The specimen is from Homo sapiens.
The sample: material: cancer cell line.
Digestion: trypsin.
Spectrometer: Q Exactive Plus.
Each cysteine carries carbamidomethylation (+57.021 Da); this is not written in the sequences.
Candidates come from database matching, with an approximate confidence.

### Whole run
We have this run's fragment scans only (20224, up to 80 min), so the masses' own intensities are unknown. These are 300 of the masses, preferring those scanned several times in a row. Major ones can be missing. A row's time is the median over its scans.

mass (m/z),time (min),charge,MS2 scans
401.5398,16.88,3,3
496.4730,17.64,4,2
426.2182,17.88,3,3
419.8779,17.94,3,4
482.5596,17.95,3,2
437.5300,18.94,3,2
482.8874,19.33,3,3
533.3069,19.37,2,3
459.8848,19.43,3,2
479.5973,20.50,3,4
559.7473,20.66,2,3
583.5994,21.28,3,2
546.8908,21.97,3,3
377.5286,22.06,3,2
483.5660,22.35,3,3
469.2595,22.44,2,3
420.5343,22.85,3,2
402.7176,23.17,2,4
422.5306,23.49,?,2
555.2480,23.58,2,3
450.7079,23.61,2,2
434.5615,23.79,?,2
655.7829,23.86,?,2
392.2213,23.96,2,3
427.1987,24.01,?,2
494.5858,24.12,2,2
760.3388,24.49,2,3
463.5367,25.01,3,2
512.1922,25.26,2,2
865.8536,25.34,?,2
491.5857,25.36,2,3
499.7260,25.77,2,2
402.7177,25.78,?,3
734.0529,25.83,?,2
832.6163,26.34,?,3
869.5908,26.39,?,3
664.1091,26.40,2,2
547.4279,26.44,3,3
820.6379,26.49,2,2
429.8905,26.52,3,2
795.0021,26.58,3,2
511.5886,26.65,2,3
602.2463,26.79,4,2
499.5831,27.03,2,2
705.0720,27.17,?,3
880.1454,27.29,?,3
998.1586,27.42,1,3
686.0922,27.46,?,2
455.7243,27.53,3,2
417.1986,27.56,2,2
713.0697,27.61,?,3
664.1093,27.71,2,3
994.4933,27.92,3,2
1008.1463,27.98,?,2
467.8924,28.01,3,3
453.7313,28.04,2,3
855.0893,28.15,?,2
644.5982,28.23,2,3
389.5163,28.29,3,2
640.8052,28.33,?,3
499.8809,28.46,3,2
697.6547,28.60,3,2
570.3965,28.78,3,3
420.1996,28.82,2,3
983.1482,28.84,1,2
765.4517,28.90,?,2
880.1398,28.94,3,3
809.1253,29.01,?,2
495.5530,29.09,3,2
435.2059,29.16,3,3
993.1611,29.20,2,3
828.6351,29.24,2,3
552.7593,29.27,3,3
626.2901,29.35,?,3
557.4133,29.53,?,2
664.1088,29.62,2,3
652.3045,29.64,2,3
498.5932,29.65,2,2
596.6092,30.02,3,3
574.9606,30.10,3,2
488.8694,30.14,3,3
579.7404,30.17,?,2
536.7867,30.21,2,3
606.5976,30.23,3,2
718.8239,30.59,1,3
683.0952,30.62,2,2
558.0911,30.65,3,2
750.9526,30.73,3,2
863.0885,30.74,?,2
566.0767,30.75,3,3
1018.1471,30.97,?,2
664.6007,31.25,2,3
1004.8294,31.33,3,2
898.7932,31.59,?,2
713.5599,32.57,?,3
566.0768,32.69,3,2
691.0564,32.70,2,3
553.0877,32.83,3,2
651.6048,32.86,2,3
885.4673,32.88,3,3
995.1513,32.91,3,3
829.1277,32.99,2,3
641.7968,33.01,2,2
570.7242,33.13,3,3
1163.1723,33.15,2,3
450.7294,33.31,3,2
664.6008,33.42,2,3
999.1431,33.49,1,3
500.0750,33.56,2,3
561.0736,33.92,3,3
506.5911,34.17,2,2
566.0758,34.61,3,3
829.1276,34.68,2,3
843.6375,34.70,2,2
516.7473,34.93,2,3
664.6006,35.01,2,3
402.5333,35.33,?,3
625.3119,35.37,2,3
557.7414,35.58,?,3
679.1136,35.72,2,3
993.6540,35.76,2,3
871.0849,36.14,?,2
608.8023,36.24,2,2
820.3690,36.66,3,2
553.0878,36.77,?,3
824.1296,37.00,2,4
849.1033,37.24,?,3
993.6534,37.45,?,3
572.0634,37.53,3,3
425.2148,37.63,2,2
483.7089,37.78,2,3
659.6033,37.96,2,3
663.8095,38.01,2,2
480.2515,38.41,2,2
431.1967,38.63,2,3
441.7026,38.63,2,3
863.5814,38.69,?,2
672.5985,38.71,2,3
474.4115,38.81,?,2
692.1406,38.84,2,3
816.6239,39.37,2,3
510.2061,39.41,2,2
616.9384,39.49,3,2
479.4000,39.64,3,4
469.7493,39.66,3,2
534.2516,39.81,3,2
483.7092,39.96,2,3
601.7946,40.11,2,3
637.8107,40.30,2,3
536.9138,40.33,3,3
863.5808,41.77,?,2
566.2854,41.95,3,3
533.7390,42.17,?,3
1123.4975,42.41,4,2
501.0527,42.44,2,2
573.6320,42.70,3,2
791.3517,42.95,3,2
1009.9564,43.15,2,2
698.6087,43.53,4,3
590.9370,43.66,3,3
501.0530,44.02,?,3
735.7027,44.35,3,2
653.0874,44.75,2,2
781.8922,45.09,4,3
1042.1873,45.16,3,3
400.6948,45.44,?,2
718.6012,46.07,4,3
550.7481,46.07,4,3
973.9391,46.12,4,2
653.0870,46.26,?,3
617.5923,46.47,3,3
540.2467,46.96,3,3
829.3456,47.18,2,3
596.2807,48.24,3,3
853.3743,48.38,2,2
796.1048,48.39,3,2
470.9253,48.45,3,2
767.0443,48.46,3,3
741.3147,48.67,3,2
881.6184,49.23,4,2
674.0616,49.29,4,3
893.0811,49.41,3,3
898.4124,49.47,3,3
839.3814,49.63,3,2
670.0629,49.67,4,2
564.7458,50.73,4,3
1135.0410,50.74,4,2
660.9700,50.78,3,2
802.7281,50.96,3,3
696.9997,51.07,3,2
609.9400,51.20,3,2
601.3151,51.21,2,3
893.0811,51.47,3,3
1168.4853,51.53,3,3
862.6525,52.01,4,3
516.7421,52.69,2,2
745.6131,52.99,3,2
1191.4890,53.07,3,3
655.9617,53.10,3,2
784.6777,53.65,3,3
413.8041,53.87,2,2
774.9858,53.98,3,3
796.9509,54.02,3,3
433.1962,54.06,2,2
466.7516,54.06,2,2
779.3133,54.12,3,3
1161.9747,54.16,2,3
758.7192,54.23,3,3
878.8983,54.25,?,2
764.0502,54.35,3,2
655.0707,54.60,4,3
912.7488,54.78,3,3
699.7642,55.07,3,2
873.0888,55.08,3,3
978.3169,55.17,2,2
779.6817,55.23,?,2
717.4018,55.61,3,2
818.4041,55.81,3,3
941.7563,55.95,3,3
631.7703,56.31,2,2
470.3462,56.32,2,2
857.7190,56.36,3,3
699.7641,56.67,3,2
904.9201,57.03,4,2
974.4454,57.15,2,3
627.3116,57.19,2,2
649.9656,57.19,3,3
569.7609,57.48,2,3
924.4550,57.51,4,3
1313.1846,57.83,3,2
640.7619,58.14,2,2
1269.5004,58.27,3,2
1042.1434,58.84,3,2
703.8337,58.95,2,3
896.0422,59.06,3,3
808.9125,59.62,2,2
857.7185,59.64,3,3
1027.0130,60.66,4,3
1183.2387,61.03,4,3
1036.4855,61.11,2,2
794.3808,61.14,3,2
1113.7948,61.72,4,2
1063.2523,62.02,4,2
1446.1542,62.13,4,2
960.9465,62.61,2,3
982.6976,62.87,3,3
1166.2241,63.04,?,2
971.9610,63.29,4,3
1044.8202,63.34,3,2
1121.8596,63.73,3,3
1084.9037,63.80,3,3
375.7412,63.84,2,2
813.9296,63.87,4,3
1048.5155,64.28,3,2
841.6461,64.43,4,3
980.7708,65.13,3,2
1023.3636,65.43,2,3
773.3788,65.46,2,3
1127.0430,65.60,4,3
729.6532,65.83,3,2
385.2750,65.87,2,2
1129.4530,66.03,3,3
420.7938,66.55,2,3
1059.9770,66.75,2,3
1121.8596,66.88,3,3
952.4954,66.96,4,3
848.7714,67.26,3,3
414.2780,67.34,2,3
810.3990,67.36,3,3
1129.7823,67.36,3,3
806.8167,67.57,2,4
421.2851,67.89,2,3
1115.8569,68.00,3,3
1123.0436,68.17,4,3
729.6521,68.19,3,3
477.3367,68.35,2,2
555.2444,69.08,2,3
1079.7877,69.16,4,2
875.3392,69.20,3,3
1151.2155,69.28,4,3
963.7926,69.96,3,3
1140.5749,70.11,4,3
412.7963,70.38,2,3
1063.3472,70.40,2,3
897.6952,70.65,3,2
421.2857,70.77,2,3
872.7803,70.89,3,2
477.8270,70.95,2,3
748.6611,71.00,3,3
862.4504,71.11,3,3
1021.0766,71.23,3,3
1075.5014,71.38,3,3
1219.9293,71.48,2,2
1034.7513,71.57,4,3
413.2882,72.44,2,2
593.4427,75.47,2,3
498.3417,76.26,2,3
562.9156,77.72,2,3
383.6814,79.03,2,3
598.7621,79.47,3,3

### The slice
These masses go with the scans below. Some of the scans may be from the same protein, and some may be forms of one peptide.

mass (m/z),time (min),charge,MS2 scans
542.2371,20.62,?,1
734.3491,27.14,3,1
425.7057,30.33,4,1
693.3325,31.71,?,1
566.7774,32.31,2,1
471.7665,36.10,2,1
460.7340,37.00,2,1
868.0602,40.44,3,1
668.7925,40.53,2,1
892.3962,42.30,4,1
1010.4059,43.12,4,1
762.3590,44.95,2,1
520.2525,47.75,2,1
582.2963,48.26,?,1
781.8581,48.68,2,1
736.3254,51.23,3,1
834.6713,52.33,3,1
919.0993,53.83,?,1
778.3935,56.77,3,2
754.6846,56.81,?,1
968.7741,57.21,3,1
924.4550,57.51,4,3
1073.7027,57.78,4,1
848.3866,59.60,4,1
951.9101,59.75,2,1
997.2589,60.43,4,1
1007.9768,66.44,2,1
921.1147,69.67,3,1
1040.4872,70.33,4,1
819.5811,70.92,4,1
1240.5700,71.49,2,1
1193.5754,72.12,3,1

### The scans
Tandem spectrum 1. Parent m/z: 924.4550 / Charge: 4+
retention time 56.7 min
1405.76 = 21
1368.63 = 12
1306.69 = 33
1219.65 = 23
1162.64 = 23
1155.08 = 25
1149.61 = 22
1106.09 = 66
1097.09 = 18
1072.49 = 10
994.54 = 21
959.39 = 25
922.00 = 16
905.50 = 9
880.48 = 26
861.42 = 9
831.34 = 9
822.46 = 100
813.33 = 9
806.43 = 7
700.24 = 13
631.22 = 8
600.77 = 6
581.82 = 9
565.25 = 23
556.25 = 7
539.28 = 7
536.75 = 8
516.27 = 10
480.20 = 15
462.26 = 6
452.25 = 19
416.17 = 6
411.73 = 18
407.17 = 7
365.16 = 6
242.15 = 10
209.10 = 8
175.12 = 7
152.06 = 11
Annotated peaks: 175.12 (y(1)) | 209.10 (b(2)) | 242.15 (int(LQ)) | 365.16 (b(4)-H3PO4) | 407.17 (b(8)-H2O²⁺) | 411.73 (y(7)²⁺) | 416.17 (b(8)²⁺) | 462.26 (y(8)²⁺) | 480.20 (b(9)²⁺) | 516.27 (b(11)-H3PO4²⁺) | 536.75 (b(10)²⁺) | 539.28 (int(PAATPT)) | 556.25 (b(11)-H2O²⁺) | 565.25 (b(11)²⁺) | 581.82 (y(11)²⁺) | 600.77 (b(12)²⁺) | 631.22 (b(6)) | 700.24 (b(7)-H2O) | 813.33 (b(8)-H2O) | 822.46 (y(7)) | 831.34 (b(8)) | 861.42 (b(9)-H3PO4) | 880.48 (y(18)²⁺) | 905.50 (y(8)-H2O) | 922.00 (y(19)-H3PO4²⁺) | 959.39 (b(9)) | 994.54 (y(9)) | 1072.49 (b(10)) | 1106.09 (y(23)-H3PO4²⁺) | 1149.61 (y(24)-H3PO4²⁺) | 1155.08 (y(23)²⁺) | 1162.64 (y(11)) | 1219.65 (y(12)) | 1306.69 (y(13)) | 1368.63 (b(14)-H2O) | 1405.76 (y(14))
Top candidate: AHSS(+79.97)PASLQLGAVSPGTLT(+79.97)PTGVVSGPAATPTAQHLR
Certainty: 0.75
Next best: AHS(+79.97)SPASLQLGAVSPGTLT(+79.97)PTGVVSGPAATPTAQHLR (0.20)
The doubt is over which residue is modified.

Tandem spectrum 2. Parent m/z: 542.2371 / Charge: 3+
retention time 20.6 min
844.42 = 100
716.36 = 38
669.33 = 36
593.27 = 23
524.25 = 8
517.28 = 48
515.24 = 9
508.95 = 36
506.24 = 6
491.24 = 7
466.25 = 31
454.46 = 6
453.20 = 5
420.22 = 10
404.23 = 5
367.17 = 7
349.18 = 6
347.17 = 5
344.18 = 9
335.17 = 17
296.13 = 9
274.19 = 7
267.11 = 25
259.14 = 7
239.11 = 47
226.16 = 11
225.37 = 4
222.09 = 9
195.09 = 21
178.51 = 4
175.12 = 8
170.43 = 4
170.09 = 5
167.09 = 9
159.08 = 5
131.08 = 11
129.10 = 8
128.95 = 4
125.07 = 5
Annotated peaks: 175.12 (y(1)) | 239.11 (a(2)) | 259.14 (y(5)²⁺) | 267.11 (b(2)) | 344.18 (y(7)-H3PO4²⁺) | 349.18 (y(3)) | 420.22 (y(4)) | 453.20 (b(4)) | 506.24 (b(5)-H2O) | 517.28 (y(5)) | 524.25 (b(5)) | 593.27 (b(6)-H2O)
Top candidate: HEVSASTQST(+79.97)PASSR
Certainty: 0.45
Next best: HEVSASTQS(+79.97)TPASSR (0.40); HEVSAS(+79.97)TQSTPASSR (0.05)
The doubt is over which residue is modified.

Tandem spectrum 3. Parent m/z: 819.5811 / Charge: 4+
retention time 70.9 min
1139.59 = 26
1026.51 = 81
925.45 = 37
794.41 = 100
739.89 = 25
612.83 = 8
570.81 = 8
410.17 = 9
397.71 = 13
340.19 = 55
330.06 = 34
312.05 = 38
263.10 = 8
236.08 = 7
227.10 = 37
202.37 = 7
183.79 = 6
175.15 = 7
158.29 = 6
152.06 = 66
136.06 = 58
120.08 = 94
Annotated peaks: 120.08 (imm F) | 227.10 (int(PE)) | 263.10 (int(FD)) | 340.19 (int(PEI)) | 397.71 (y(7)²⁺) | 410.17 (int(FFD)) | 739.89 (y(13)²⁺) | 794.41 (y(7)) | 925.45 (y(8)) | 1026.51 (y(9)) | 1139.59 (y(10))
Top candidate: GDMS(+79.97)DEDDENEFFDAPEIITMPENLGHK
Certainty: 0.60
Next best: none of these (0.40)

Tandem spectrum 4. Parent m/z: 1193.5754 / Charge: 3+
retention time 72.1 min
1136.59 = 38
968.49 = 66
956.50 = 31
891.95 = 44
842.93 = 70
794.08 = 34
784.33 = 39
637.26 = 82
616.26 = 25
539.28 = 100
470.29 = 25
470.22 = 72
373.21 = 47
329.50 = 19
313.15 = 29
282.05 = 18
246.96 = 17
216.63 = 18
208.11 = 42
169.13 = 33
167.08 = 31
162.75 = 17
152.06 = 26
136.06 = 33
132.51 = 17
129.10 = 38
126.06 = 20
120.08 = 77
Annotated peaks: 120.08 (imm F) | 129.10 (y(1)-H2O) | 169.13 (b(3)-H2O²⁺) | 313.15 (int(PNT)) | 373.21 (y(3)) | 470.22 (int(PADVS)) | 470.29 (b(4)) | 539.28 (y(5)-H3PO4) | 637.26 (y(5)) | 784.33 (y(6)) | 842.93 (y(16)-H3PO4²⁺) | 968.49 (b(9)) | 1136.59 (b(11))
Top candidate: KILDPNTGEPAPVLSS(+79.97)PPPADVSTFLAFPS(+79.97)PEK
Certainty: 0.35
Next best: KILDPNTGEPAPVLS(+79.97)SPPPADVSTFLAFPS(+79.97)PEK (0.10); KILDPNTGEPAPVLSSPPPADVS(+79.97)TFLAFPS(+79.97)PEK (0.10); KILDPNTGEPAPVLSSPPPADVST(+79.97)FLAFPS(+79.97)PEK (0.05); none of these (0.40)
The doubt is over which residue is modified.

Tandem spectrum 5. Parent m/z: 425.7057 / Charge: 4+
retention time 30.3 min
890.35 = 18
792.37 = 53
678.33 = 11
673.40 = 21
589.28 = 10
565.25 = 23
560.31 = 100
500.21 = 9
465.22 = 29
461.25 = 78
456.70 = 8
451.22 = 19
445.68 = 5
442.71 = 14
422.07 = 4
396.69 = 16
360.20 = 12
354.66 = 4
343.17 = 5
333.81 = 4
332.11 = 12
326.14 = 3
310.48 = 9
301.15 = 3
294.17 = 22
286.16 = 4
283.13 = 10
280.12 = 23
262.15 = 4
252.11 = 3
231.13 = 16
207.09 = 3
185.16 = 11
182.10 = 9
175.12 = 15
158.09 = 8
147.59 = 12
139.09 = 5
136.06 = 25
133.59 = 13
Annotated peaks: 147.59 (b(2)²⁺) | 158.09 (y(1)-NH3) | 175.12 (y(1)) | 182.10 (b(3)-H3PO4²⁺) | 252.11 (int(NH)) | 283.13 (b(5)-H3PO4²⁺) | 294.17 (b(2)) | 332.11 (b(5)²⁺) | 343.17 (y(3)-NH3) | 360.20 (y(3)) | 396.69 (b(7)-H3PO4²⁺) | 445.68 (b(7)²⁺) | 461.25 (y(4)) | 465.22 (b(8)-H3PO4²⁺) | 560.31 (y(5)) | 565.25 (b(5)-H3PO4) | 673.40 (y(6)) | 678.33 (b(6)-H3PO4) | 792.37 (b(7)-H3PO4) | 890.35 (b(7))
Top candidate: RHS(+79.97)SDINHLVTQGR
Certainty: 0.85
Next best: RHSS(+79.97)DINHLVTQGR (0.10)
The doubt is over which residue is modified.

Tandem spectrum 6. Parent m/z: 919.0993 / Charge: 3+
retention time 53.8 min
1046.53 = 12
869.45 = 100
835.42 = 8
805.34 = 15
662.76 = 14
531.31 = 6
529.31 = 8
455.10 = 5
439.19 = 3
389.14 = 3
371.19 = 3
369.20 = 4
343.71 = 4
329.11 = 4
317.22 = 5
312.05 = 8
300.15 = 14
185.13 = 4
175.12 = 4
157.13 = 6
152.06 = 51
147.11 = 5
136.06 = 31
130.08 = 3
Annotated peaks: 130.08 (y(1)-NH3) | 147.11 (y(1)) | 157.13 (a(2)) | 185.13 (b(2)) | 300.15 (b(3)) | 317.22 (y(3)) | 371.19 (b(4)) | 531.31 (y(5)) | 662.76 (b(12)²⁺)
Top candidate: LADAMAES(+79.97)PSRDVVGSGTDTALDVAVK
Certainty: 0.55
Next best: LADAMAESPS(+79.97)RDVVGSGTDTALDVAVK (0.15); LADAMAESPSRDVVGS(+79.97)GTDTALDVAVK (0.05); none of these (0.25)
The doubt is over which residue is modified.

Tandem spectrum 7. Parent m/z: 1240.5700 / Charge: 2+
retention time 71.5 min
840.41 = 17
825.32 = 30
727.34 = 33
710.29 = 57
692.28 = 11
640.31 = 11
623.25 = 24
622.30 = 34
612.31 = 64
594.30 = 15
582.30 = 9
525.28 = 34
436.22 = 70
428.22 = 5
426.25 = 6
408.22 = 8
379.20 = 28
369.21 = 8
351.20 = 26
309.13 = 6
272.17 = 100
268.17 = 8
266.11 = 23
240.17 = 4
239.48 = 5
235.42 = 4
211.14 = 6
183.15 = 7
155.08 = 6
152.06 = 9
Annotated peaks: 155.08 (int(GP)) | 183.15 (int(PL-CO)) | 211.14 (int(PL)) | 266.11 (b(3)-H2O) | 268.17 (int(GPL)) | 272.17 (y(2)) | 379.20 (b(4)-H2O) | 428.22 (y(4)-H3PO4) | 436.22 (b(5)-H2O) | 525.28 (y(5)-H3PO4) | 612.31 (y(6)-H3PO4) | 622.30 (b(6)-H2O) | 623.25 (y(5)) | 640.31 (b(6)) | 692.28 (y(6)-H2O) | 710.29 (y(6)) | 727.34 (b(7)) | 825.32 (y(7)) | 840.41 (y(8)-H3PO4)
Top candidate: EGPLGWSSDGSLGSVLLDSPSS(+79.97)PR
Certainty: 0.85
Next best: none of these (0.15)

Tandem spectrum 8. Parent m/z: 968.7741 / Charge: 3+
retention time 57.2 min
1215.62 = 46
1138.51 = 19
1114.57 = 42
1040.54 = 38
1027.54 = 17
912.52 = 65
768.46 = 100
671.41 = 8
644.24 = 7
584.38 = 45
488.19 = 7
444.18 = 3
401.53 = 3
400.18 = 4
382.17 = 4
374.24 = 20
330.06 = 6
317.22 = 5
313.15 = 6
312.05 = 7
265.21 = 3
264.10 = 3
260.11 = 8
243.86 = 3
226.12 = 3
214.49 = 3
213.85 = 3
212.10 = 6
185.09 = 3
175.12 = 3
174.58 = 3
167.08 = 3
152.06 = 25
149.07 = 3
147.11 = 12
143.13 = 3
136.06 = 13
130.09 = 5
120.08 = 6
Annotated peaks: -
Top candidate: unknown

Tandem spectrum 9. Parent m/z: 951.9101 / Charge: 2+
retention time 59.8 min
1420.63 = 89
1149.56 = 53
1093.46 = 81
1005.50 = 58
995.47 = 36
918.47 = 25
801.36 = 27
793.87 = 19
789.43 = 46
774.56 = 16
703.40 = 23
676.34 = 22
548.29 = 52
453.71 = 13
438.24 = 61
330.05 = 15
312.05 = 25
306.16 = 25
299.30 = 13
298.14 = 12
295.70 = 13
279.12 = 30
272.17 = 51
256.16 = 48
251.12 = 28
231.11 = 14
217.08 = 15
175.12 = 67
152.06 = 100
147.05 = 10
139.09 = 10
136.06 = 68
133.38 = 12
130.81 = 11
Annotated peaks: 175.12 (y(1)) | 217.08 (int(SE)) | 256.16 (b(3)) | 306.16 (y(2)) | 548.29 (y(4)) | 676.34 (y(5)) | 789.43 (y(6)) | 918.47 (y(7)) | 1005.50 (y(8)) | 1149.56 (y(10)) | 1420.63 (y(13)-H3PO4)
Top candidate: AALEDS(+79.97)SGSSELQEIMR
Certainty: 0.55
Next best: AALEDSS(+79.97)GSSELQEIMR (0.40)
The doubt is over which residue is modified.

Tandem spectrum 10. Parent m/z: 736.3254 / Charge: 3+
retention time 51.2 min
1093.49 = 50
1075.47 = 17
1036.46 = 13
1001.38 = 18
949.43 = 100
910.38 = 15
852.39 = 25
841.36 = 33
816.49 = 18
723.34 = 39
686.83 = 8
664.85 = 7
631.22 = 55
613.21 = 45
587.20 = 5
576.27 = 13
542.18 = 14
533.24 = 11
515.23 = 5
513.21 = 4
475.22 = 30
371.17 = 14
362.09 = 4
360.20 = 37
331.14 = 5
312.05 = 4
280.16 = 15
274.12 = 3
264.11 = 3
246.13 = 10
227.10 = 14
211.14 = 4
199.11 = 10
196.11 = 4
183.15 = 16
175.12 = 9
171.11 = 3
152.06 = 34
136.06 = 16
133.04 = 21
Annotated peaks: 133.04 (imm C(cam)) | 171.11 (int(LG)) | 175.12 (y(1)) | 183.15 (int(PI-CO)) | 199.11 (int(PT)) | 211.14 (int(PI)) | 227.10 (int(PE)) | 246.13 (int(IC-CO)) | 264.11 (b(3)-H3PO4) | 274.12 (int(IC)) | 331.14 (int(CLG)) | 360.20 (y(3)) | 362.09 (b(3)) | 371.17 (int(PIC)) | 475.22 (y(4)) | 533.24 (b(6)-H3PO4) | 542.18 (b(5)-H2O) | 576.27 (y(5)) | 613.21 (b(6)-H2O) | 631.22 (b(6)) | 723.34 (y(6)) | 841.36 (b(8)) | 852.39 (y(7)) | 949.43 (y(8)) | 1001.38 (b(9)) | 1036.46 (y(9)) | 1075.47 (y(10)-H2O) | 1093.49 (y(10))
Top candidate: HGS(+79.97)PTAPICLGSPEFTDQGR
Certainty: 0.99
Next best: none

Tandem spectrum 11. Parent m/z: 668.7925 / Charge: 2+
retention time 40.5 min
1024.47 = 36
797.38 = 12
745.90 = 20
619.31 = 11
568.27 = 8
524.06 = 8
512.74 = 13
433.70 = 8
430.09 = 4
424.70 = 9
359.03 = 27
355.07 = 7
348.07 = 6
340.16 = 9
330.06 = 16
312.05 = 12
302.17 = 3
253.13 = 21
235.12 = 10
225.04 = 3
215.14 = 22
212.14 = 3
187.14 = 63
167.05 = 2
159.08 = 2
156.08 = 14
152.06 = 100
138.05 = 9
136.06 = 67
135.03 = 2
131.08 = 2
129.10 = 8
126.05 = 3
Annotated peaks: 156.08 (y(1)) | 187.14 (a(2)) | 215.14 (b(2)) | 235.12 (y(2)-H2O) | 253.13 (y(2)) | 302.17 (b(3)) | 340.16 (y(3)) | 433.70 (y(8)-H3PO4²⁺) | 512.74 (y(10)-H3PO4²⁺) | 568.27 (y(5)) | 797.38 (y(7)) | 1024.47 (y(10)-H3PO4)
Top candidate: TLSAS(+79.97)TQDLSPH
Certainty: 0.98
Next best: none

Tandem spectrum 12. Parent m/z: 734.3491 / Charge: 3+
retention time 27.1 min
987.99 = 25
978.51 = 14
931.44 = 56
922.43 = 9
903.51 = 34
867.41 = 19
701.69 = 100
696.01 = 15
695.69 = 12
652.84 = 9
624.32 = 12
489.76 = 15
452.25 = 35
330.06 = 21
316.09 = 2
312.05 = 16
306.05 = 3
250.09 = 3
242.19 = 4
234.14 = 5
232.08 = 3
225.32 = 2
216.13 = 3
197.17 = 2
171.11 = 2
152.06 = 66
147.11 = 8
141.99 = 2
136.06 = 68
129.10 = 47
Annotated peaks: 129.10 (y(1)-H2O) | 147.11 (y(1)) | 171.11 (int(LG)) | 216.13 (y(2)-H2O) | 234.14 (y(2)) | 242.19 (b(2)) | 489.76 (y(9)²⁺) | 624.32 (y(6)) | 652.84 (y(13)-H3PO4²⁺) | 701.69 (precursor-H3PO4³⁺) | 867.41 (y(18)-H3PO4²⁺) | 931.44 (y(20)-H3PO4²⁺) | 978.51 (y(9)) | 987.99 (y(21)-H3PO4²⁺)
Top candidate: KLGAGEGGEASVS(+79.97)PEKTSTTSK
Certainty: 0.70
Next best: KLGAGEGGEAS(+79.97)VSPEKTSTTSK (0.20)
The doubt is over which residue is modified.

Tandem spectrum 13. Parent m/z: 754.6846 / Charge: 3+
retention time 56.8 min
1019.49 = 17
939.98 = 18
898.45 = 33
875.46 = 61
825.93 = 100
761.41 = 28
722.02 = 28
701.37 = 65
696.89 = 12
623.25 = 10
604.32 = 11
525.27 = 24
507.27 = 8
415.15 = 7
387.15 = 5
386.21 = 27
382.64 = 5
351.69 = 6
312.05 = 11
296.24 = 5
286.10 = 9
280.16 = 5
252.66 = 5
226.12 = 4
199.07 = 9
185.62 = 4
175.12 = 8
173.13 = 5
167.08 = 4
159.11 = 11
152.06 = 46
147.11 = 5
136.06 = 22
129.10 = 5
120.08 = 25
Annotated peaks: 175.12 (y(1)) | 199.07 (b(2)-H3PO4) | 286.10 (b(3)-H3PO4) | 386.21 (y(3)) | 415.15 (b(4)-H3PO4) | 696.89 (y(13)²⁺) | 722.02 (precursor-H3PO4³⁺) | 761.41 (y(14)²⁺) | 825.93 (y(15)²⁺) | 875.46 (y(16)²⁺) | 939.98 (y(17)²⁺)
Top candidate: S(+79.97)ESEVEEAAAIIAQRPDNPR
Certainty: 0.75
Next best: SES(+79.97)EVEEAAAIIAQRPDNPR (0.10)
The doubt is over which residue is modified.

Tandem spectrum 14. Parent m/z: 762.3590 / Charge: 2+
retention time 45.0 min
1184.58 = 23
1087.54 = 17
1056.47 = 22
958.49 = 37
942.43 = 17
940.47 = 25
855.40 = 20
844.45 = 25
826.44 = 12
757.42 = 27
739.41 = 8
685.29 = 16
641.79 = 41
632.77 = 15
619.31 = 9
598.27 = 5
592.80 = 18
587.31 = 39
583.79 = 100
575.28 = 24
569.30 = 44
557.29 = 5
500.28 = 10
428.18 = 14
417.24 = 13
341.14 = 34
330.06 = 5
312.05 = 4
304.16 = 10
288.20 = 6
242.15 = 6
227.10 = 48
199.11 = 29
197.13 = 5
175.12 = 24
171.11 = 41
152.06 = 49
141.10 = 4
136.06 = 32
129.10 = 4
Annotated peaks: 171.11 (b(2)) | 175.12 (y(1)) | 199.11 (int(PE-CO)) | 227.10 (int(PE)) | 242.15 (b(3)) | 304.16 (y(2)) | 341.14 (int(PEN)) | 417.24 (y(3)) | 428.18 (int(PENS)) | 500.28 (y(4)-H3PO4) | 587.31 (y(5)-H3PO4) | 592.80 (y(11)-H3PO4²⁺) | 632.77 (y(11)-H2O²⁺) | 641.79 (y(11)²⁺) | 685.29 (y(5)) | 757.42 (y(7)-H3PO4) | 844.45 (y(8)-H3PO4) | 855.40 (y(7)) | 942.43 (y(8)) | 958.49 (y(9)-H3PO4) | 1056.47 (y(9)) | 1087.54 (y(10)-H3PO4) | 1184.58 (y(11)-H3PO4)
Top candidate: LGAPENSGIST(+79.97)LER
Certainty: 0.85
Next best: LGAPENSGIS(+79.97)TLER (0.15)
The doubt is over which residue is modified.

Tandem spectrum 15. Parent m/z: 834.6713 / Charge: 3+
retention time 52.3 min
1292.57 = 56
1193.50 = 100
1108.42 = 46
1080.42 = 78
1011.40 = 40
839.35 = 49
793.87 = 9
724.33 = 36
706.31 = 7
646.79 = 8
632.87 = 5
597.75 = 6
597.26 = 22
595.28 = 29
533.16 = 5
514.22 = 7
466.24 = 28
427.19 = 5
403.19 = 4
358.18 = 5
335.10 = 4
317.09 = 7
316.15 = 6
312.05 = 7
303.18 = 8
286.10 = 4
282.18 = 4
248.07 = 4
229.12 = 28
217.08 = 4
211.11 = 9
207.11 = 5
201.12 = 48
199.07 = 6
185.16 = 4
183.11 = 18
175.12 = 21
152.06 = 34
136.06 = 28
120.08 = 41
Annotated peaks: 120.08 (imm F) | 175.12 (y(1)) | 199.07 (int(SE-H2O)) | 201.12 (a(2)) | 211.11 (b(2)-H2O) | 217.08 (int(SE)) | 229.12 (b(2)) | 248.07 (int(SC)) | 303.18 (y(2)) | 316.15 (int(SEV)) | 317.09 (int(SSC-H2O)) | 335.10 (int(SSC)) | 358.18 (b(3)-H2O) | 466.24 (y(3)) | 595.28 (y(4)) | 597.26 (y(10)-H3PO4²⁺) | 646.79 (y(11)-H3PO4²⁺) | 706.31 (y(5)-H2O) | 724.33 (y(5)) | 839.35 (y(6)) | 1011.40 (y(8)) | 1080.42 (y(9)-H3PO4) | 1193.50 (b(11)-H2O) | 1292.57 (y(11)-H3PO4)
Top candidate: EVFSSCSSEVVLS(+79.97)GDDEEYQR
Certainty: 0.99
Next best: none

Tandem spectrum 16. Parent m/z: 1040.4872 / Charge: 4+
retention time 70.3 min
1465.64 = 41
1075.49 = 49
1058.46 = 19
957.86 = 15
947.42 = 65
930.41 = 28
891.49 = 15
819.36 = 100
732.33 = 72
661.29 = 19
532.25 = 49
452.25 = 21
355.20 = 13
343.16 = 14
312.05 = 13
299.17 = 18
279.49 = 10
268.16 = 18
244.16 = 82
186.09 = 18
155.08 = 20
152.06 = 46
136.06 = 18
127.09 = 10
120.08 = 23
Annotated peaks: 120.08 (imm F) | 127.09 (a(2)) | 155.08 (b(2)) | 186.09 (int(GQ)) | 244.16 (y(2)) | 268.16 (b(3)) | 299.17 (int(LGQ)) | 343.16 (int(VQD)) | 355.20 (y(3)-NH3) | 452.25 (b(5)) | 532.25 (y(4)) | 661.29 (y(5)) | 732.33 (y(6)) | 819.36 (y(7)) | 891.49 (b(10)) | 930.41 (y(8)-NH3) | 947.42 (y(8)) | 1058.46 (y(9)-NH3) | 1075.49 (y(9)) | 1465.64 (y(12))
Top candidate: GPLPSPTAGLEESSGQGPSS(+79.97)PVALLGQVQDFQQSAECQPK
Certainty: 0.50
Next best: GPLPSPTAGLEESSGQGPS(+79.97)SPVALLGQVQDFQQSAECQPK (0.15); GPLPSPTAGLEES(+79.97)SGQGPSSPVALLGQVQDFQQSAECQPK (0.10); GPLPSPTAGLEESS(+79.97)GQGPSSPVALLGQVQDFQQSAECQPK (0.10)
The doubt is over which residue is modified.

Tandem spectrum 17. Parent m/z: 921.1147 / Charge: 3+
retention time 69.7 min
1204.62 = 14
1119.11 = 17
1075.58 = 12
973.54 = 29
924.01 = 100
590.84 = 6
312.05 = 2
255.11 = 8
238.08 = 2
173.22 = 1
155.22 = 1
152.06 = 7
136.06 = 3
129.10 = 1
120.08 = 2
Annotated peaks: 120.08 (imm F) | 255.11 (b(3)-H3PO4) | 590.84 (y(11)²⁺) | 924.01 (y(17)²⁺) | 973.54 (y(18)²⁺) | 1075.58 (y(20)²⁺) | 1119.11 (y(21)²⁺)
Top candidate: NAS(+79.97)GDSGFVPNNILDIVRPPESGLGR
Certainty: 0.60
Next best: none of these (0.40)

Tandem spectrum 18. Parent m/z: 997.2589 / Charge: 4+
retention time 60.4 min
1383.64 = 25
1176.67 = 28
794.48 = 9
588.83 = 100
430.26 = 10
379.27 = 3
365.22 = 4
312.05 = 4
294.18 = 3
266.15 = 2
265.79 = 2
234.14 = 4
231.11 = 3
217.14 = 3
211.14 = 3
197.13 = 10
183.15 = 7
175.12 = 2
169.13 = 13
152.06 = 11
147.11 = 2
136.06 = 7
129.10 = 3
Annotated peaks: 129.10 (y(1)-H2O) | 147.11 (y(1)) | 169.13 (int(PV-CO)) | 183.15 (int(PL-CO)) | 197.13 (int(PV)) | 211.14 (int(PL)) | 234.14 (y(2)) | 266.15 (int(PPA)) | 294.18 (int(PVP)) | 365.22 (int(PAPV)) | 430.26 (y(4)) | 588.83 (y(12)²⁺) | 794.48 (y(8)) | 1176.67 (y(12)) | 1383.64 (b(13))
Top candidate: MEYGPRPADTPPAPS(+79.97)PPPTPAPVPVPLPPSTPAPVPVSK
Certainty: 0.35
Next best: MEYGPRPADTPPAPSPPPT(+79.97)PAPVPVPLPPSTPAPVPVSK (0.20); none of these (0.45)
The doubt is over which residue is modified.

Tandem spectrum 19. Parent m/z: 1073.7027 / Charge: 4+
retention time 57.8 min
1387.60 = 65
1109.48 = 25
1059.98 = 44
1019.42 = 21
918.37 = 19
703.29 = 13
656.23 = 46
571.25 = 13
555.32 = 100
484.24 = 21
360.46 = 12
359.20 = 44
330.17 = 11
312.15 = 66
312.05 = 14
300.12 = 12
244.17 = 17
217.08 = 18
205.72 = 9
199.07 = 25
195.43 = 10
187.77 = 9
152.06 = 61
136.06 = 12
Annotated peaks: 199.07 (b(2)-H2O) | 217.08 (b(2)) | 244.17 (y(2)) | 300.12 (int(DPS)) | 312.15 (b(3)-H2O) | 330.17 (b(3)) | 484.24 (b(5)-H2O) | 656.23 (int(PGPCED)) | 918.37 (b(9)-H2O) | 1109.48 (y(19)²⁺)
Top candidate: ESLATSEMSAFHQPGPCEDPSCLTHGDYYDNLSLAS(+79.97)PK
Certainty: 0.25
Next best: ESLATSEMSAFHQPGPCEDPSCLTHGDYY(+79.97)DNLSLASPK (0.15); ESLATSEMSAFHQPGPCEDPSCLTHGDY(+79.97)YDNLSLASPK (0.10); ESLATSEMSAFHQPGPCEDPSCLTHGDYYDNLS(+79.97)LASPK (0.05); none of these (0.45)
The doubt is over which residue is modified.

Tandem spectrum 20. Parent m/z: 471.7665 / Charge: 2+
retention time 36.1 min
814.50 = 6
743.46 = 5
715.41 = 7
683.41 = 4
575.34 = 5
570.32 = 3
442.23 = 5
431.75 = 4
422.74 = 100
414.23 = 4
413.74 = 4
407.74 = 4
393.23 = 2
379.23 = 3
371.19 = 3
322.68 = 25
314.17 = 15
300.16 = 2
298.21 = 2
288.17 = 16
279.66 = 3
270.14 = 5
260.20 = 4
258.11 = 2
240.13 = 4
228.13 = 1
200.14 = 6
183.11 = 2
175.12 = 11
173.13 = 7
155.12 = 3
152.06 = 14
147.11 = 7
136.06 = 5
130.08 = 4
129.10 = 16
Annotated peaks: -
Top candidate: no peptide assigned

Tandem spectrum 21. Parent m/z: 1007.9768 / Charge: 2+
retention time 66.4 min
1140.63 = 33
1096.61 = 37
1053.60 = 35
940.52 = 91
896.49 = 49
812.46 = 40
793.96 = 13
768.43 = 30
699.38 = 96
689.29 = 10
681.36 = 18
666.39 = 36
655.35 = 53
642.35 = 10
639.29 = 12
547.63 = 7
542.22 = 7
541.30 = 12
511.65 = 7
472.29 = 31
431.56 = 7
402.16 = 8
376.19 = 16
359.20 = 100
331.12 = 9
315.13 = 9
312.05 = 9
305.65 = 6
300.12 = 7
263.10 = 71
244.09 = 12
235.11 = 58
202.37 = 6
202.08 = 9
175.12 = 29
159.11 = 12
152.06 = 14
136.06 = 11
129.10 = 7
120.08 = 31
Annotated peaks: 120.08 (imm F) | 175.12 (y(1)) | 202.08 (int(SN)) | 235.11 (a(2)) | 244.09 (int(NE)) | 263.10 (b(2)) | 315.13 (int(NEA)) | 331.12 (int(SNE)) | 359.20 (y(3)) | 376.19 (b(3)) | 402.16 (int(SNEA)) | 472.29 (y(4)) | 541.30 (y(5)-H3PO4) | 639.29 (y(5)) | 642.35 (y(6)-H3PO4) | 699.38 (y(7)-H3PO4) | 812.46 (y(8)-H3PO4) | 940.52 (y(10)-H3PO4) | 1053.60 (y(11)-H3PO4) | 1140.63 (y(12)-H3PO4)
Top candidate: DFLSNEASLGAIGTS(+79.97)LPSR
Certainty: 0.90
Next best: DFLSNEASLGAIGT(+79.97)SLPSR (0.05)
The doubt is over which residue is modified.

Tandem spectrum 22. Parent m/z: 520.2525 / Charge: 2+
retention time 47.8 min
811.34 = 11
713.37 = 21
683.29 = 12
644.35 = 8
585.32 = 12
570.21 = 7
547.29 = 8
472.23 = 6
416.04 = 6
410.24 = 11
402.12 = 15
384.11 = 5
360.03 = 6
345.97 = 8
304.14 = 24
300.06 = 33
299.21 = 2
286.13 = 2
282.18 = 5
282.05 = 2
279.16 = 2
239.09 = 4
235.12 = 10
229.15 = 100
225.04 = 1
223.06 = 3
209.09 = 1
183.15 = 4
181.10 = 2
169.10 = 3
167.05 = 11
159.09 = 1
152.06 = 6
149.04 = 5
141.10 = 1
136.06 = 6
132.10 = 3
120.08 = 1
Annotated peaks: 132.10 (y(1)) | 229.15 (y(2)) | 644.35 (b(5)) | 713.37 (b(6)-H3PO4) | 811.34 (b(6))
Top candidate: KRMVES(+79.97)PL
Certainty: 0.90
Next best: none

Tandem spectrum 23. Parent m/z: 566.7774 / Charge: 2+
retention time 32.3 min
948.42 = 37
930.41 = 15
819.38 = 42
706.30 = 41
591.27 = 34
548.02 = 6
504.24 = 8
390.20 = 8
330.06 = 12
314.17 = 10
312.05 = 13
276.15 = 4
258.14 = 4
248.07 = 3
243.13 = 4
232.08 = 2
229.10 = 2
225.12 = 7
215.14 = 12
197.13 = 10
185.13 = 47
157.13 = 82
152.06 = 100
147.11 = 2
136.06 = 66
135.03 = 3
Annotated peaks: 147.11 (y(1)) | 157.13 (a(2)) | 185.13 (b(2)) | 215.14 (int(LE-CO)) | 225.12 (int(LE-H2O)) | 243.13 (int(LE)) | 258.14 (y(2)-H2O) | 276.15 (y(2)) | 314.17 (b(3)) | 390.20 (y(3)) | 504.24 (y(4)) | 591.27 (y(5)) | 706.30 (y(6)) | 819.38 (y(7)) | 930.41 (y(8)-H2O) | 948.42 (y(8))
Top candidate: ALELDSNNEK
Certainty: 0.99
Next best: none

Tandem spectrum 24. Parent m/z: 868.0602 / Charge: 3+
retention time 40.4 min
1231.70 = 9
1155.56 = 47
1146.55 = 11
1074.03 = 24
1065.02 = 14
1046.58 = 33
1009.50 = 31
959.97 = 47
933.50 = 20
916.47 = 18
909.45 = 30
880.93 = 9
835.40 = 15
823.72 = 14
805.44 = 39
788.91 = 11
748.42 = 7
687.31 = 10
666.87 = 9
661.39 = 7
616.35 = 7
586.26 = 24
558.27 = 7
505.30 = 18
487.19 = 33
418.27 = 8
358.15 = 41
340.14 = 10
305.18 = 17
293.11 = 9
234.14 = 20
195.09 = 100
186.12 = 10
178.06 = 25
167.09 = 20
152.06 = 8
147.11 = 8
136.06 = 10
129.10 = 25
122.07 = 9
Annotated peaks: 129.10 (y(1)-H2O) | 147.11 (y(1)) | 167.09 (a(2)) | 186.12 (int(GK)) | 195.09 (b(2)) | 234.14 (y(2)) | 293.11 (int(YE)) | 305.18 (y(3)) | 340.14 (b(3)-H2O) | 358.15 (b(3)) | 418.27 (y(4)) | 487.19 (b(4)) | 505.30 (y(5)) | 558.27 (a(5)) | 586.26 (b(5)) | 616.35 (y(13)²⁺) | 661.39 (y(7)) | 666.87 (y(14)²⁺) | 687.31 (b(6)) | 748.42 (y(8)) | 788.91 (y(16)²⁺) | 805.44 (y(9)) | 835.40 (precursor-H3PO4³⁺) | 880.93 (y(18)-H3PO4²⁺) | 909.45 (y(19)-H3PO4²⁺) | 916.47 (y(10)-NH3) | 933.50 (y(10)) | 959.97 (y(20)-H3PO4²⁺) | 1009.50 (y(21)-H3PO4²⁺) | 1046.58 (y(11)) | 1074.03 (y(22)-H3PO4²⁺) | 1155.56 (y(23)-H3PO4²⁺) | 1231.70 (y(13))
Top candidate: GHYEVTGS(+79.97)DDETGKLQGSGVSLASK
Certainty: 0.99
Next best: none

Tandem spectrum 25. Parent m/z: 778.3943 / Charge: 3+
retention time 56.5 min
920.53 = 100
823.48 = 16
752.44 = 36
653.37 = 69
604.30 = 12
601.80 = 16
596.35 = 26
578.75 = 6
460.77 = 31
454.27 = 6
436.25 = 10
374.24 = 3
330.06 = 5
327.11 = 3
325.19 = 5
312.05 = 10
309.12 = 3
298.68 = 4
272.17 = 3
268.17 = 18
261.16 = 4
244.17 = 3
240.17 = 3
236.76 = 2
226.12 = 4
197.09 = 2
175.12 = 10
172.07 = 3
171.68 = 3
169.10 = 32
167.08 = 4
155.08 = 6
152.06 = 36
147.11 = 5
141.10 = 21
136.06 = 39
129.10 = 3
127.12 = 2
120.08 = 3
Annotated peaks: 155.08 (int(PG)) | 169.10 (b(2)-H2O) | 172.07 (int(NG)) | 175.12 (y(1)) | 226.12 (int(QP)) | 268.17 (int(PGL)) | 272.17 (y(2)) | 298.68 (y(5)²⁺) | 325.19 (int(PNL)) | 436.25 (b(5)-H2O) | 454.27 (b(5)) | 460.77 (y(9)²⁺) | 596.35 (y(5)) | 653.37 (y(6)) | 752.44 (y(7)) | 823.48 (y(8)) | 920.53 (y(9))
Top candidate: VSPGLPS(+79.97)PNLENGAPAVGPVQPR
Certainty: 0.65
Next best: VS(+79.97)PGLPSPNLENGAPAVGPVQPR (0.25)
The doubt is over which residue is modified.

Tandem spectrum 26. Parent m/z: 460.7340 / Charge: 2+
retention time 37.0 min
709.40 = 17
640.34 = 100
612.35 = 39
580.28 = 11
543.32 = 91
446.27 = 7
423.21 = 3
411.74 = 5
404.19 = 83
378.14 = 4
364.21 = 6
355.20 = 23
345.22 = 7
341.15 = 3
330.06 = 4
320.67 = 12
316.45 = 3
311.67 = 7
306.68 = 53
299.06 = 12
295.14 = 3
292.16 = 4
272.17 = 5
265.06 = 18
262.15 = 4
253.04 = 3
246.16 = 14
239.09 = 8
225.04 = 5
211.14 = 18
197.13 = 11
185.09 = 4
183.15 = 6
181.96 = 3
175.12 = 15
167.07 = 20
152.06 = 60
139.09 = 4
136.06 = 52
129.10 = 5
Annotated peaks: 175.12 (y(1)) | 183.15 (a(2)) | 211.14 (b(2)) | 246.16 (y(2)) | 265.06 (int(PS(+79.97))) | 272.17 (y(5)²⁺) | 306.68 (y(6)-H3PO4²⁺) | 345.22 (y(3)) | 355.20 (y(7)-H3PO4²⁺) | 378.14 (b(3)) | 404.19 (y(7)²⁺) | 411.74 (precursor-H3PO4²⁺) | 446.27 (y(4)) | 543.32 (y(5)) | 612.35 (y(6)-H3PO4) | 709.40 (y(7)-H3PO4)
Top candidate: LPS(+79.97)PTVAR
Certainty: 0.99
Next best: none

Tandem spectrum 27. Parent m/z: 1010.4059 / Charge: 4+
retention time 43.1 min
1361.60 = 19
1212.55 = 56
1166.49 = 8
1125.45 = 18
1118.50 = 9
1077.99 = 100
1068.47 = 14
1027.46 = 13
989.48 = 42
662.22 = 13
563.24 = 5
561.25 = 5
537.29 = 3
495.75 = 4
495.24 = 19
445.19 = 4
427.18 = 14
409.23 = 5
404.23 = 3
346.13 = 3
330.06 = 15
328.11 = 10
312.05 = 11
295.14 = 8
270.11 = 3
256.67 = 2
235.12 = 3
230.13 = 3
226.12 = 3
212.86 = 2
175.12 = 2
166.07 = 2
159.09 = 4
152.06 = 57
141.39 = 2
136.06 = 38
Annotated peaks: 159.09 (imm W) | 175.12 (y(1)) | 226.12 (int(QP)) | 230.13 (a(2)) | 235.12 (int(PH)) | 270.11 (int(PGD)) | 409.23 (y(3)) | 495.24 (y(8)²⁺) | 537.29 (y(4)) | 561.25 (b(5)-H3PO4) | 563.24 (b(10)-H3PO4²⁺) | 662.22 (int(PQS(+79.97)PGD)) | 989.48 (y(8)) | 1077.99 (y(19)²⁺) | 1125.45 (b(10)-H3PO4) | 1212.55 (y(22)²⁺) | 1361.60 (y(12))
Top candidate: WAPHS(+79.97)PTAS(+79.97)QPQS(+79.97)PGDPTSLEEHGGEEPPEEQPHR
Certainty: 0.50
Next best: WAPHS(+79.97)PT(+79.97)ASQPQS(+79.97)PGDPTSLEEHGGEEPPEEQPHR (0.35); none of these (0.15)
The doubt is over which residue is modified.

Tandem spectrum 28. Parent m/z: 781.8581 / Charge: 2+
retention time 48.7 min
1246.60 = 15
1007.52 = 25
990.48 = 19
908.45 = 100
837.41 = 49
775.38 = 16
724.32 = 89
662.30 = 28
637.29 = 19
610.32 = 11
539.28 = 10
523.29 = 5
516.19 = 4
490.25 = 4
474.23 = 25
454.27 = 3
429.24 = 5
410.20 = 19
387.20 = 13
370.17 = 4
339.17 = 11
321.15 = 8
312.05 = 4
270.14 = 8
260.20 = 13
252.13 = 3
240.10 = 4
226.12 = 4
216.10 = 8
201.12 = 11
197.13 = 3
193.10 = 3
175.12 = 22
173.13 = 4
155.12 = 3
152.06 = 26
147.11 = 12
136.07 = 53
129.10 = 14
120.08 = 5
Annotated peaks: 173.13 (a(2)) | 175.12 (y(1)) | 201.12 (b(2)) | 270.14 (b(3)-H3PO4) | 370.17 (y(3)-NH3) | 387.20 (y(3)) | 410.20 (y(7)-H2O²⁺) | 474.23 (y(4)) | 637.29 (y(5)) | 724.32 (y(6)) | 837.41 (y(7)) | 908.45 (y(8)) | 1007.52 (y(9))
Top candidate: LSS(+79.97)STVAISYSPDR
Certainty: 0.55
Next best: LSSS(+79.97)TVAISYSPDR (0.30); LSSST(+79.97)VAISYSPDR (0.10)
The doubt is over which residue is modified.

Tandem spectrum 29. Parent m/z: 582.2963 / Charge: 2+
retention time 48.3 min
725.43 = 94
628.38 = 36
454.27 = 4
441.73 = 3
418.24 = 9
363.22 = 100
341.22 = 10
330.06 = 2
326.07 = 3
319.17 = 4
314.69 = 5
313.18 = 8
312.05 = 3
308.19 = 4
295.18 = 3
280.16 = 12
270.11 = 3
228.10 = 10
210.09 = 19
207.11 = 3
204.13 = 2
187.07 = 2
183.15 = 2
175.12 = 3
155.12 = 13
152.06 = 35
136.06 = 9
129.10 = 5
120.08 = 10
Annotated peaks: 175.12 (y(1)) | 228.10 (b(3)-H3PO4) | 308.19 (int(LPP)) | 314.69 (y(6)²⁺) | 319.17 (y(3)) | 326.07 (b(3)) | 363.22 (y(7)²⁺) | 418.24 (y(4)) | 454.27 (y(9)-H3PO4²⁺) | 628.38 (y(6)) | 725.43 (y(7))
Top candidate: ASS(+79.97)LPPIVGSR
Certainty: 0.80
Next best: AS(+79.97)SLPPIVGSR (0.15)
The doubt is over which residue is modified.

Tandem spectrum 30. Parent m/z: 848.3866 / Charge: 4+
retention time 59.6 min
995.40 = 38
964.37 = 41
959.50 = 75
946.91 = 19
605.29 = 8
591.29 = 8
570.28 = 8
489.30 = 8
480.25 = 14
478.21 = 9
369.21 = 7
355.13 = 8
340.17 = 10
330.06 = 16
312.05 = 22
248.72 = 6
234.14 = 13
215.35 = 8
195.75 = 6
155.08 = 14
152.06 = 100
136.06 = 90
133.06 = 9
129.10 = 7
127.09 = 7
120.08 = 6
Annotated peaks: 129.10 (y(1)-H2O) | 234.14 (y(2)) | 340.17 (b(3)-H3PO4) | 369.21 (int(PGTL)) | 478.21 (y(4)) | 480.25 (y(9)²⁺) | 591.29 (y(5)) | 946.91 (b(16)-H3PO4²⁺) | 959.50 (y(9)) | 964.37 (b(8)-H3PO4)
Top candidate: RNS(+79.97)PM(+15.99)AQT(+79.97)PPCHLPNIPGVTSPGTLIEDSK
Certainty: 0.60
Next best: none of these (0.40)

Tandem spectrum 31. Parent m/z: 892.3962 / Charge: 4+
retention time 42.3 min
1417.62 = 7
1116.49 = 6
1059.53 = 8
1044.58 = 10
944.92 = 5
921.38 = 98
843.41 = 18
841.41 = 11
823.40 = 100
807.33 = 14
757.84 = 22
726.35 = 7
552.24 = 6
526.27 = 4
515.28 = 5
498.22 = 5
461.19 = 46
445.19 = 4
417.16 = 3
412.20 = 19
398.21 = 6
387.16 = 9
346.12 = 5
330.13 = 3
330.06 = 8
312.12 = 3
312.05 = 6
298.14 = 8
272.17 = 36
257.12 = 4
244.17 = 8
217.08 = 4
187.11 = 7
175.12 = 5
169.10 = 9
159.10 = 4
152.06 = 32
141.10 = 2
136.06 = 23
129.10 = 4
Annotated peaks: 169.10 (b(2)-H2O) | 175.12 (y(1)) | 187.11 (b(2)) | 217.08 (int(SE)) | 257.12 (int(QQ)) | 272.17 (y(2)) | 298.14 (b(3)-H2O) | 346.12 (int(SEE)) | 387.16 (int(SQNG)) | 398.21 (y(4)-H3PO4) | 412.20 (y(8)-H3PO4²⁺) | 417.16 (int(SEEA)) | 445.19 (b(4)) | 461.19 (y(8)²⁺) | 526.27 (y(5)-H3PO4) | 726.35 (y(7)-H3PO4) | 823.40 (y(8)-H3PO4) | 921.38 (y(8))
Top candidate: VSEEAESQQQWDTSKGEQVSQNGLPAEQGS(+79.97)PR
Certainty: 0.90
Next best: none

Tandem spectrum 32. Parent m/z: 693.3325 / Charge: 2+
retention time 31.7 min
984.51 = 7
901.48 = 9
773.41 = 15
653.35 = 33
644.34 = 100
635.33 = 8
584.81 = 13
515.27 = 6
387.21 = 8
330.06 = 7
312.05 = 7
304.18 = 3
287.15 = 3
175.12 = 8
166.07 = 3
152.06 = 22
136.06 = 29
Annotated peaks: 175.12 (y(1)) | 287.15 (b(2)-NH3) | 304.18 (b(2)) | 387.21 (y(7)²⁺) | 515.27 (b(4)-H3PO4) | 644.34 (precursor-H3PO4²⁺) | 773.41 (y(7)) | 901.48 (y(8)) | 984.51 (b(9)-H3PO4)
Top candidate: FRT(+79.97)QPITSAER
Certainty: 0.99
Next best: none

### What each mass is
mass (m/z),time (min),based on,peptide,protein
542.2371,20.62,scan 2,HEVSASTQST(+79.97)PASSR (site uncertain),SPTBN1
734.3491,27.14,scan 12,KLGAGEGGEASVS(+79.97)PEKTSTTSK (site uncertain),TCOF1
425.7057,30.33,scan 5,RHS(+79.97)SDINHLVTQGR (site uncertain),FNBP1L
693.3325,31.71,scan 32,FRT(+79.97)QPITSAER,SVIL
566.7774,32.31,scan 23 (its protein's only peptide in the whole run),ALELDSNNEK,FKBP4 (rests on one peptide)
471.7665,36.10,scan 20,unassigned,-
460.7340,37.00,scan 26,LPS(+79.97)PTVAR,SVIL
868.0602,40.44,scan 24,GHYEVTGS(+79.97)DDETGKLQGSGVSLASK,AHNAK
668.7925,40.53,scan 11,TLSAS(+79.97)TQDLSPH,KLC3
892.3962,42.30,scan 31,VSEEAESQQQWDTSKGEQVSQNGLPAEQGS(+79.97)PR,SPTBN1
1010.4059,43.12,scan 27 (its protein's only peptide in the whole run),WAPHS(+79.97)PTAS(+79.97)QPQS(+79.97)PGDPTSLEEHGGEEPPEEQPHR (site uncertain),MTCL1 (rests on one peptide)
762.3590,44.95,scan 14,LGAPENSGIST(+79.97)LER (site uncertain),FARP1
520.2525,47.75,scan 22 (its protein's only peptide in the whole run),KRMVES(+79.97)PL,SLC14A1 (rests on one peptide)
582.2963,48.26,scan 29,ASS(+79.97)LPPIVGSR (site uncertain),DCDC2
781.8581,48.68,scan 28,LSS(+79.97)STVAISYSPDR (site uncertain),MAP7D2
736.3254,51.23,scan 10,HGS(+79.97)PTAPICLGSPEFTDQGR,PLEKHA7
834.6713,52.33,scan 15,EVFSSCSSEVVLS(+79.97)GDDEEYQR,AHNAK
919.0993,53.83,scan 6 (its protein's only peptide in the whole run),LADAMAES(+79.97)PSRDVVGSGTDTALDVAVK (uncertain),"BCAS3 (or a close relative), if the peptide is right (rests on one peptide)"
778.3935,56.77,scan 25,VSPGLPS(+79.97)PNLENGAPAVGPVQPR (site uncertain),LIMD1
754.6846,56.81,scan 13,S(+79.97)ESEVEEAAAIIAQRPDNPR (site uncertain),DBN1
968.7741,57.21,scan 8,unassigned,-
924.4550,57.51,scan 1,AHSS(+79.97)PASLQLGAVSPGTLT(+79.97)PTGVVSGPAATPTAQHLR (site uncertain),YAP1
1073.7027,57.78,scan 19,ESLATSEMSAFHQPGPCEDPSCLTHGDYYDNLSLAS(+79.97)PK (only a guess),"LIMD1, if the peptide is right"
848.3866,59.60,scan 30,RNS(+79.97)PM(+15.99)AQT(+79.97)PPCHLPNIPGVTSPGTLIEDSK (uncertain),"EIF4EBP2, if the peptide is right"
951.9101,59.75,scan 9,AALEDS(+79.97)SGSSELQEIMR (site uncertain),EPS8
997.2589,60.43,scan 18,MEYGPRPADTPPAPS(+79.97)PPPTPAPVPVPLPPSTPAPVPVSK (only a guess),"EPS8, if the peptide is right"
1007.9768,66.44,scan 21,DFLSNEASLGAIGTS(+79.97)LPSR (site uncertain),ANKIB1
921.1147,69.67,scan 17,NAS(+79.97)GDSGFVPNNILDIVRPPESGLGR (uncertain),"EPS8, if the peptide is right"
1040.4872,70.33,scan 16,GPLPSPTAGLEESSGQGPSS(+79.97)PVALLGQVQDFQQSAECQPK (site uncertain),PLEKHG3
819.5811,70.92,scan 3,GDMS(+79.97)DEDDENEFFDAPEIITMPENLGHK (uncertain),"OSBP, if the peptide is right"
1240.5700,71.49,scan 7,EGPLGWSSDGSLGSVLLDSPSS(+79.97)PR,LIMD1
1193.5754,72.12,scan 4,KILDPNTGEPAPVLSS(+79.97)PPPADVSTFLAFPS(+79.97)PEK (only a guess),"RANGAP1, if the peptide is right"

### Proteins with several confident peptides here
- Scans 2 and 31: 2 peptides of Spectrin beta chain, non-erythrocytic 1 (SPTBN1, Q01082). These scans cover residues 2109-2140 and 2311-2325 of its 2364 residues.
- Scans 7 and 25: 2 peptides of LIM domain-containing protein 1 (LIMD1, Q9UGP4). These scans cover residues 271-293 and 403-426 of its 676 residues. Scan 19 may belong here too.
- Scans 15 and 24: 2 peptides of Neuroblast differentiation-associated protein AHNAK (AHNAK, Q09666). These scans cover residues 103-123 and 5834-5858 of its 5890 residues.
- Scans 26 and 32: 2 peptides of Supervillin (SVIL, O95425). These scans cover residues 655-665 and 767-774 of its 2214 residues.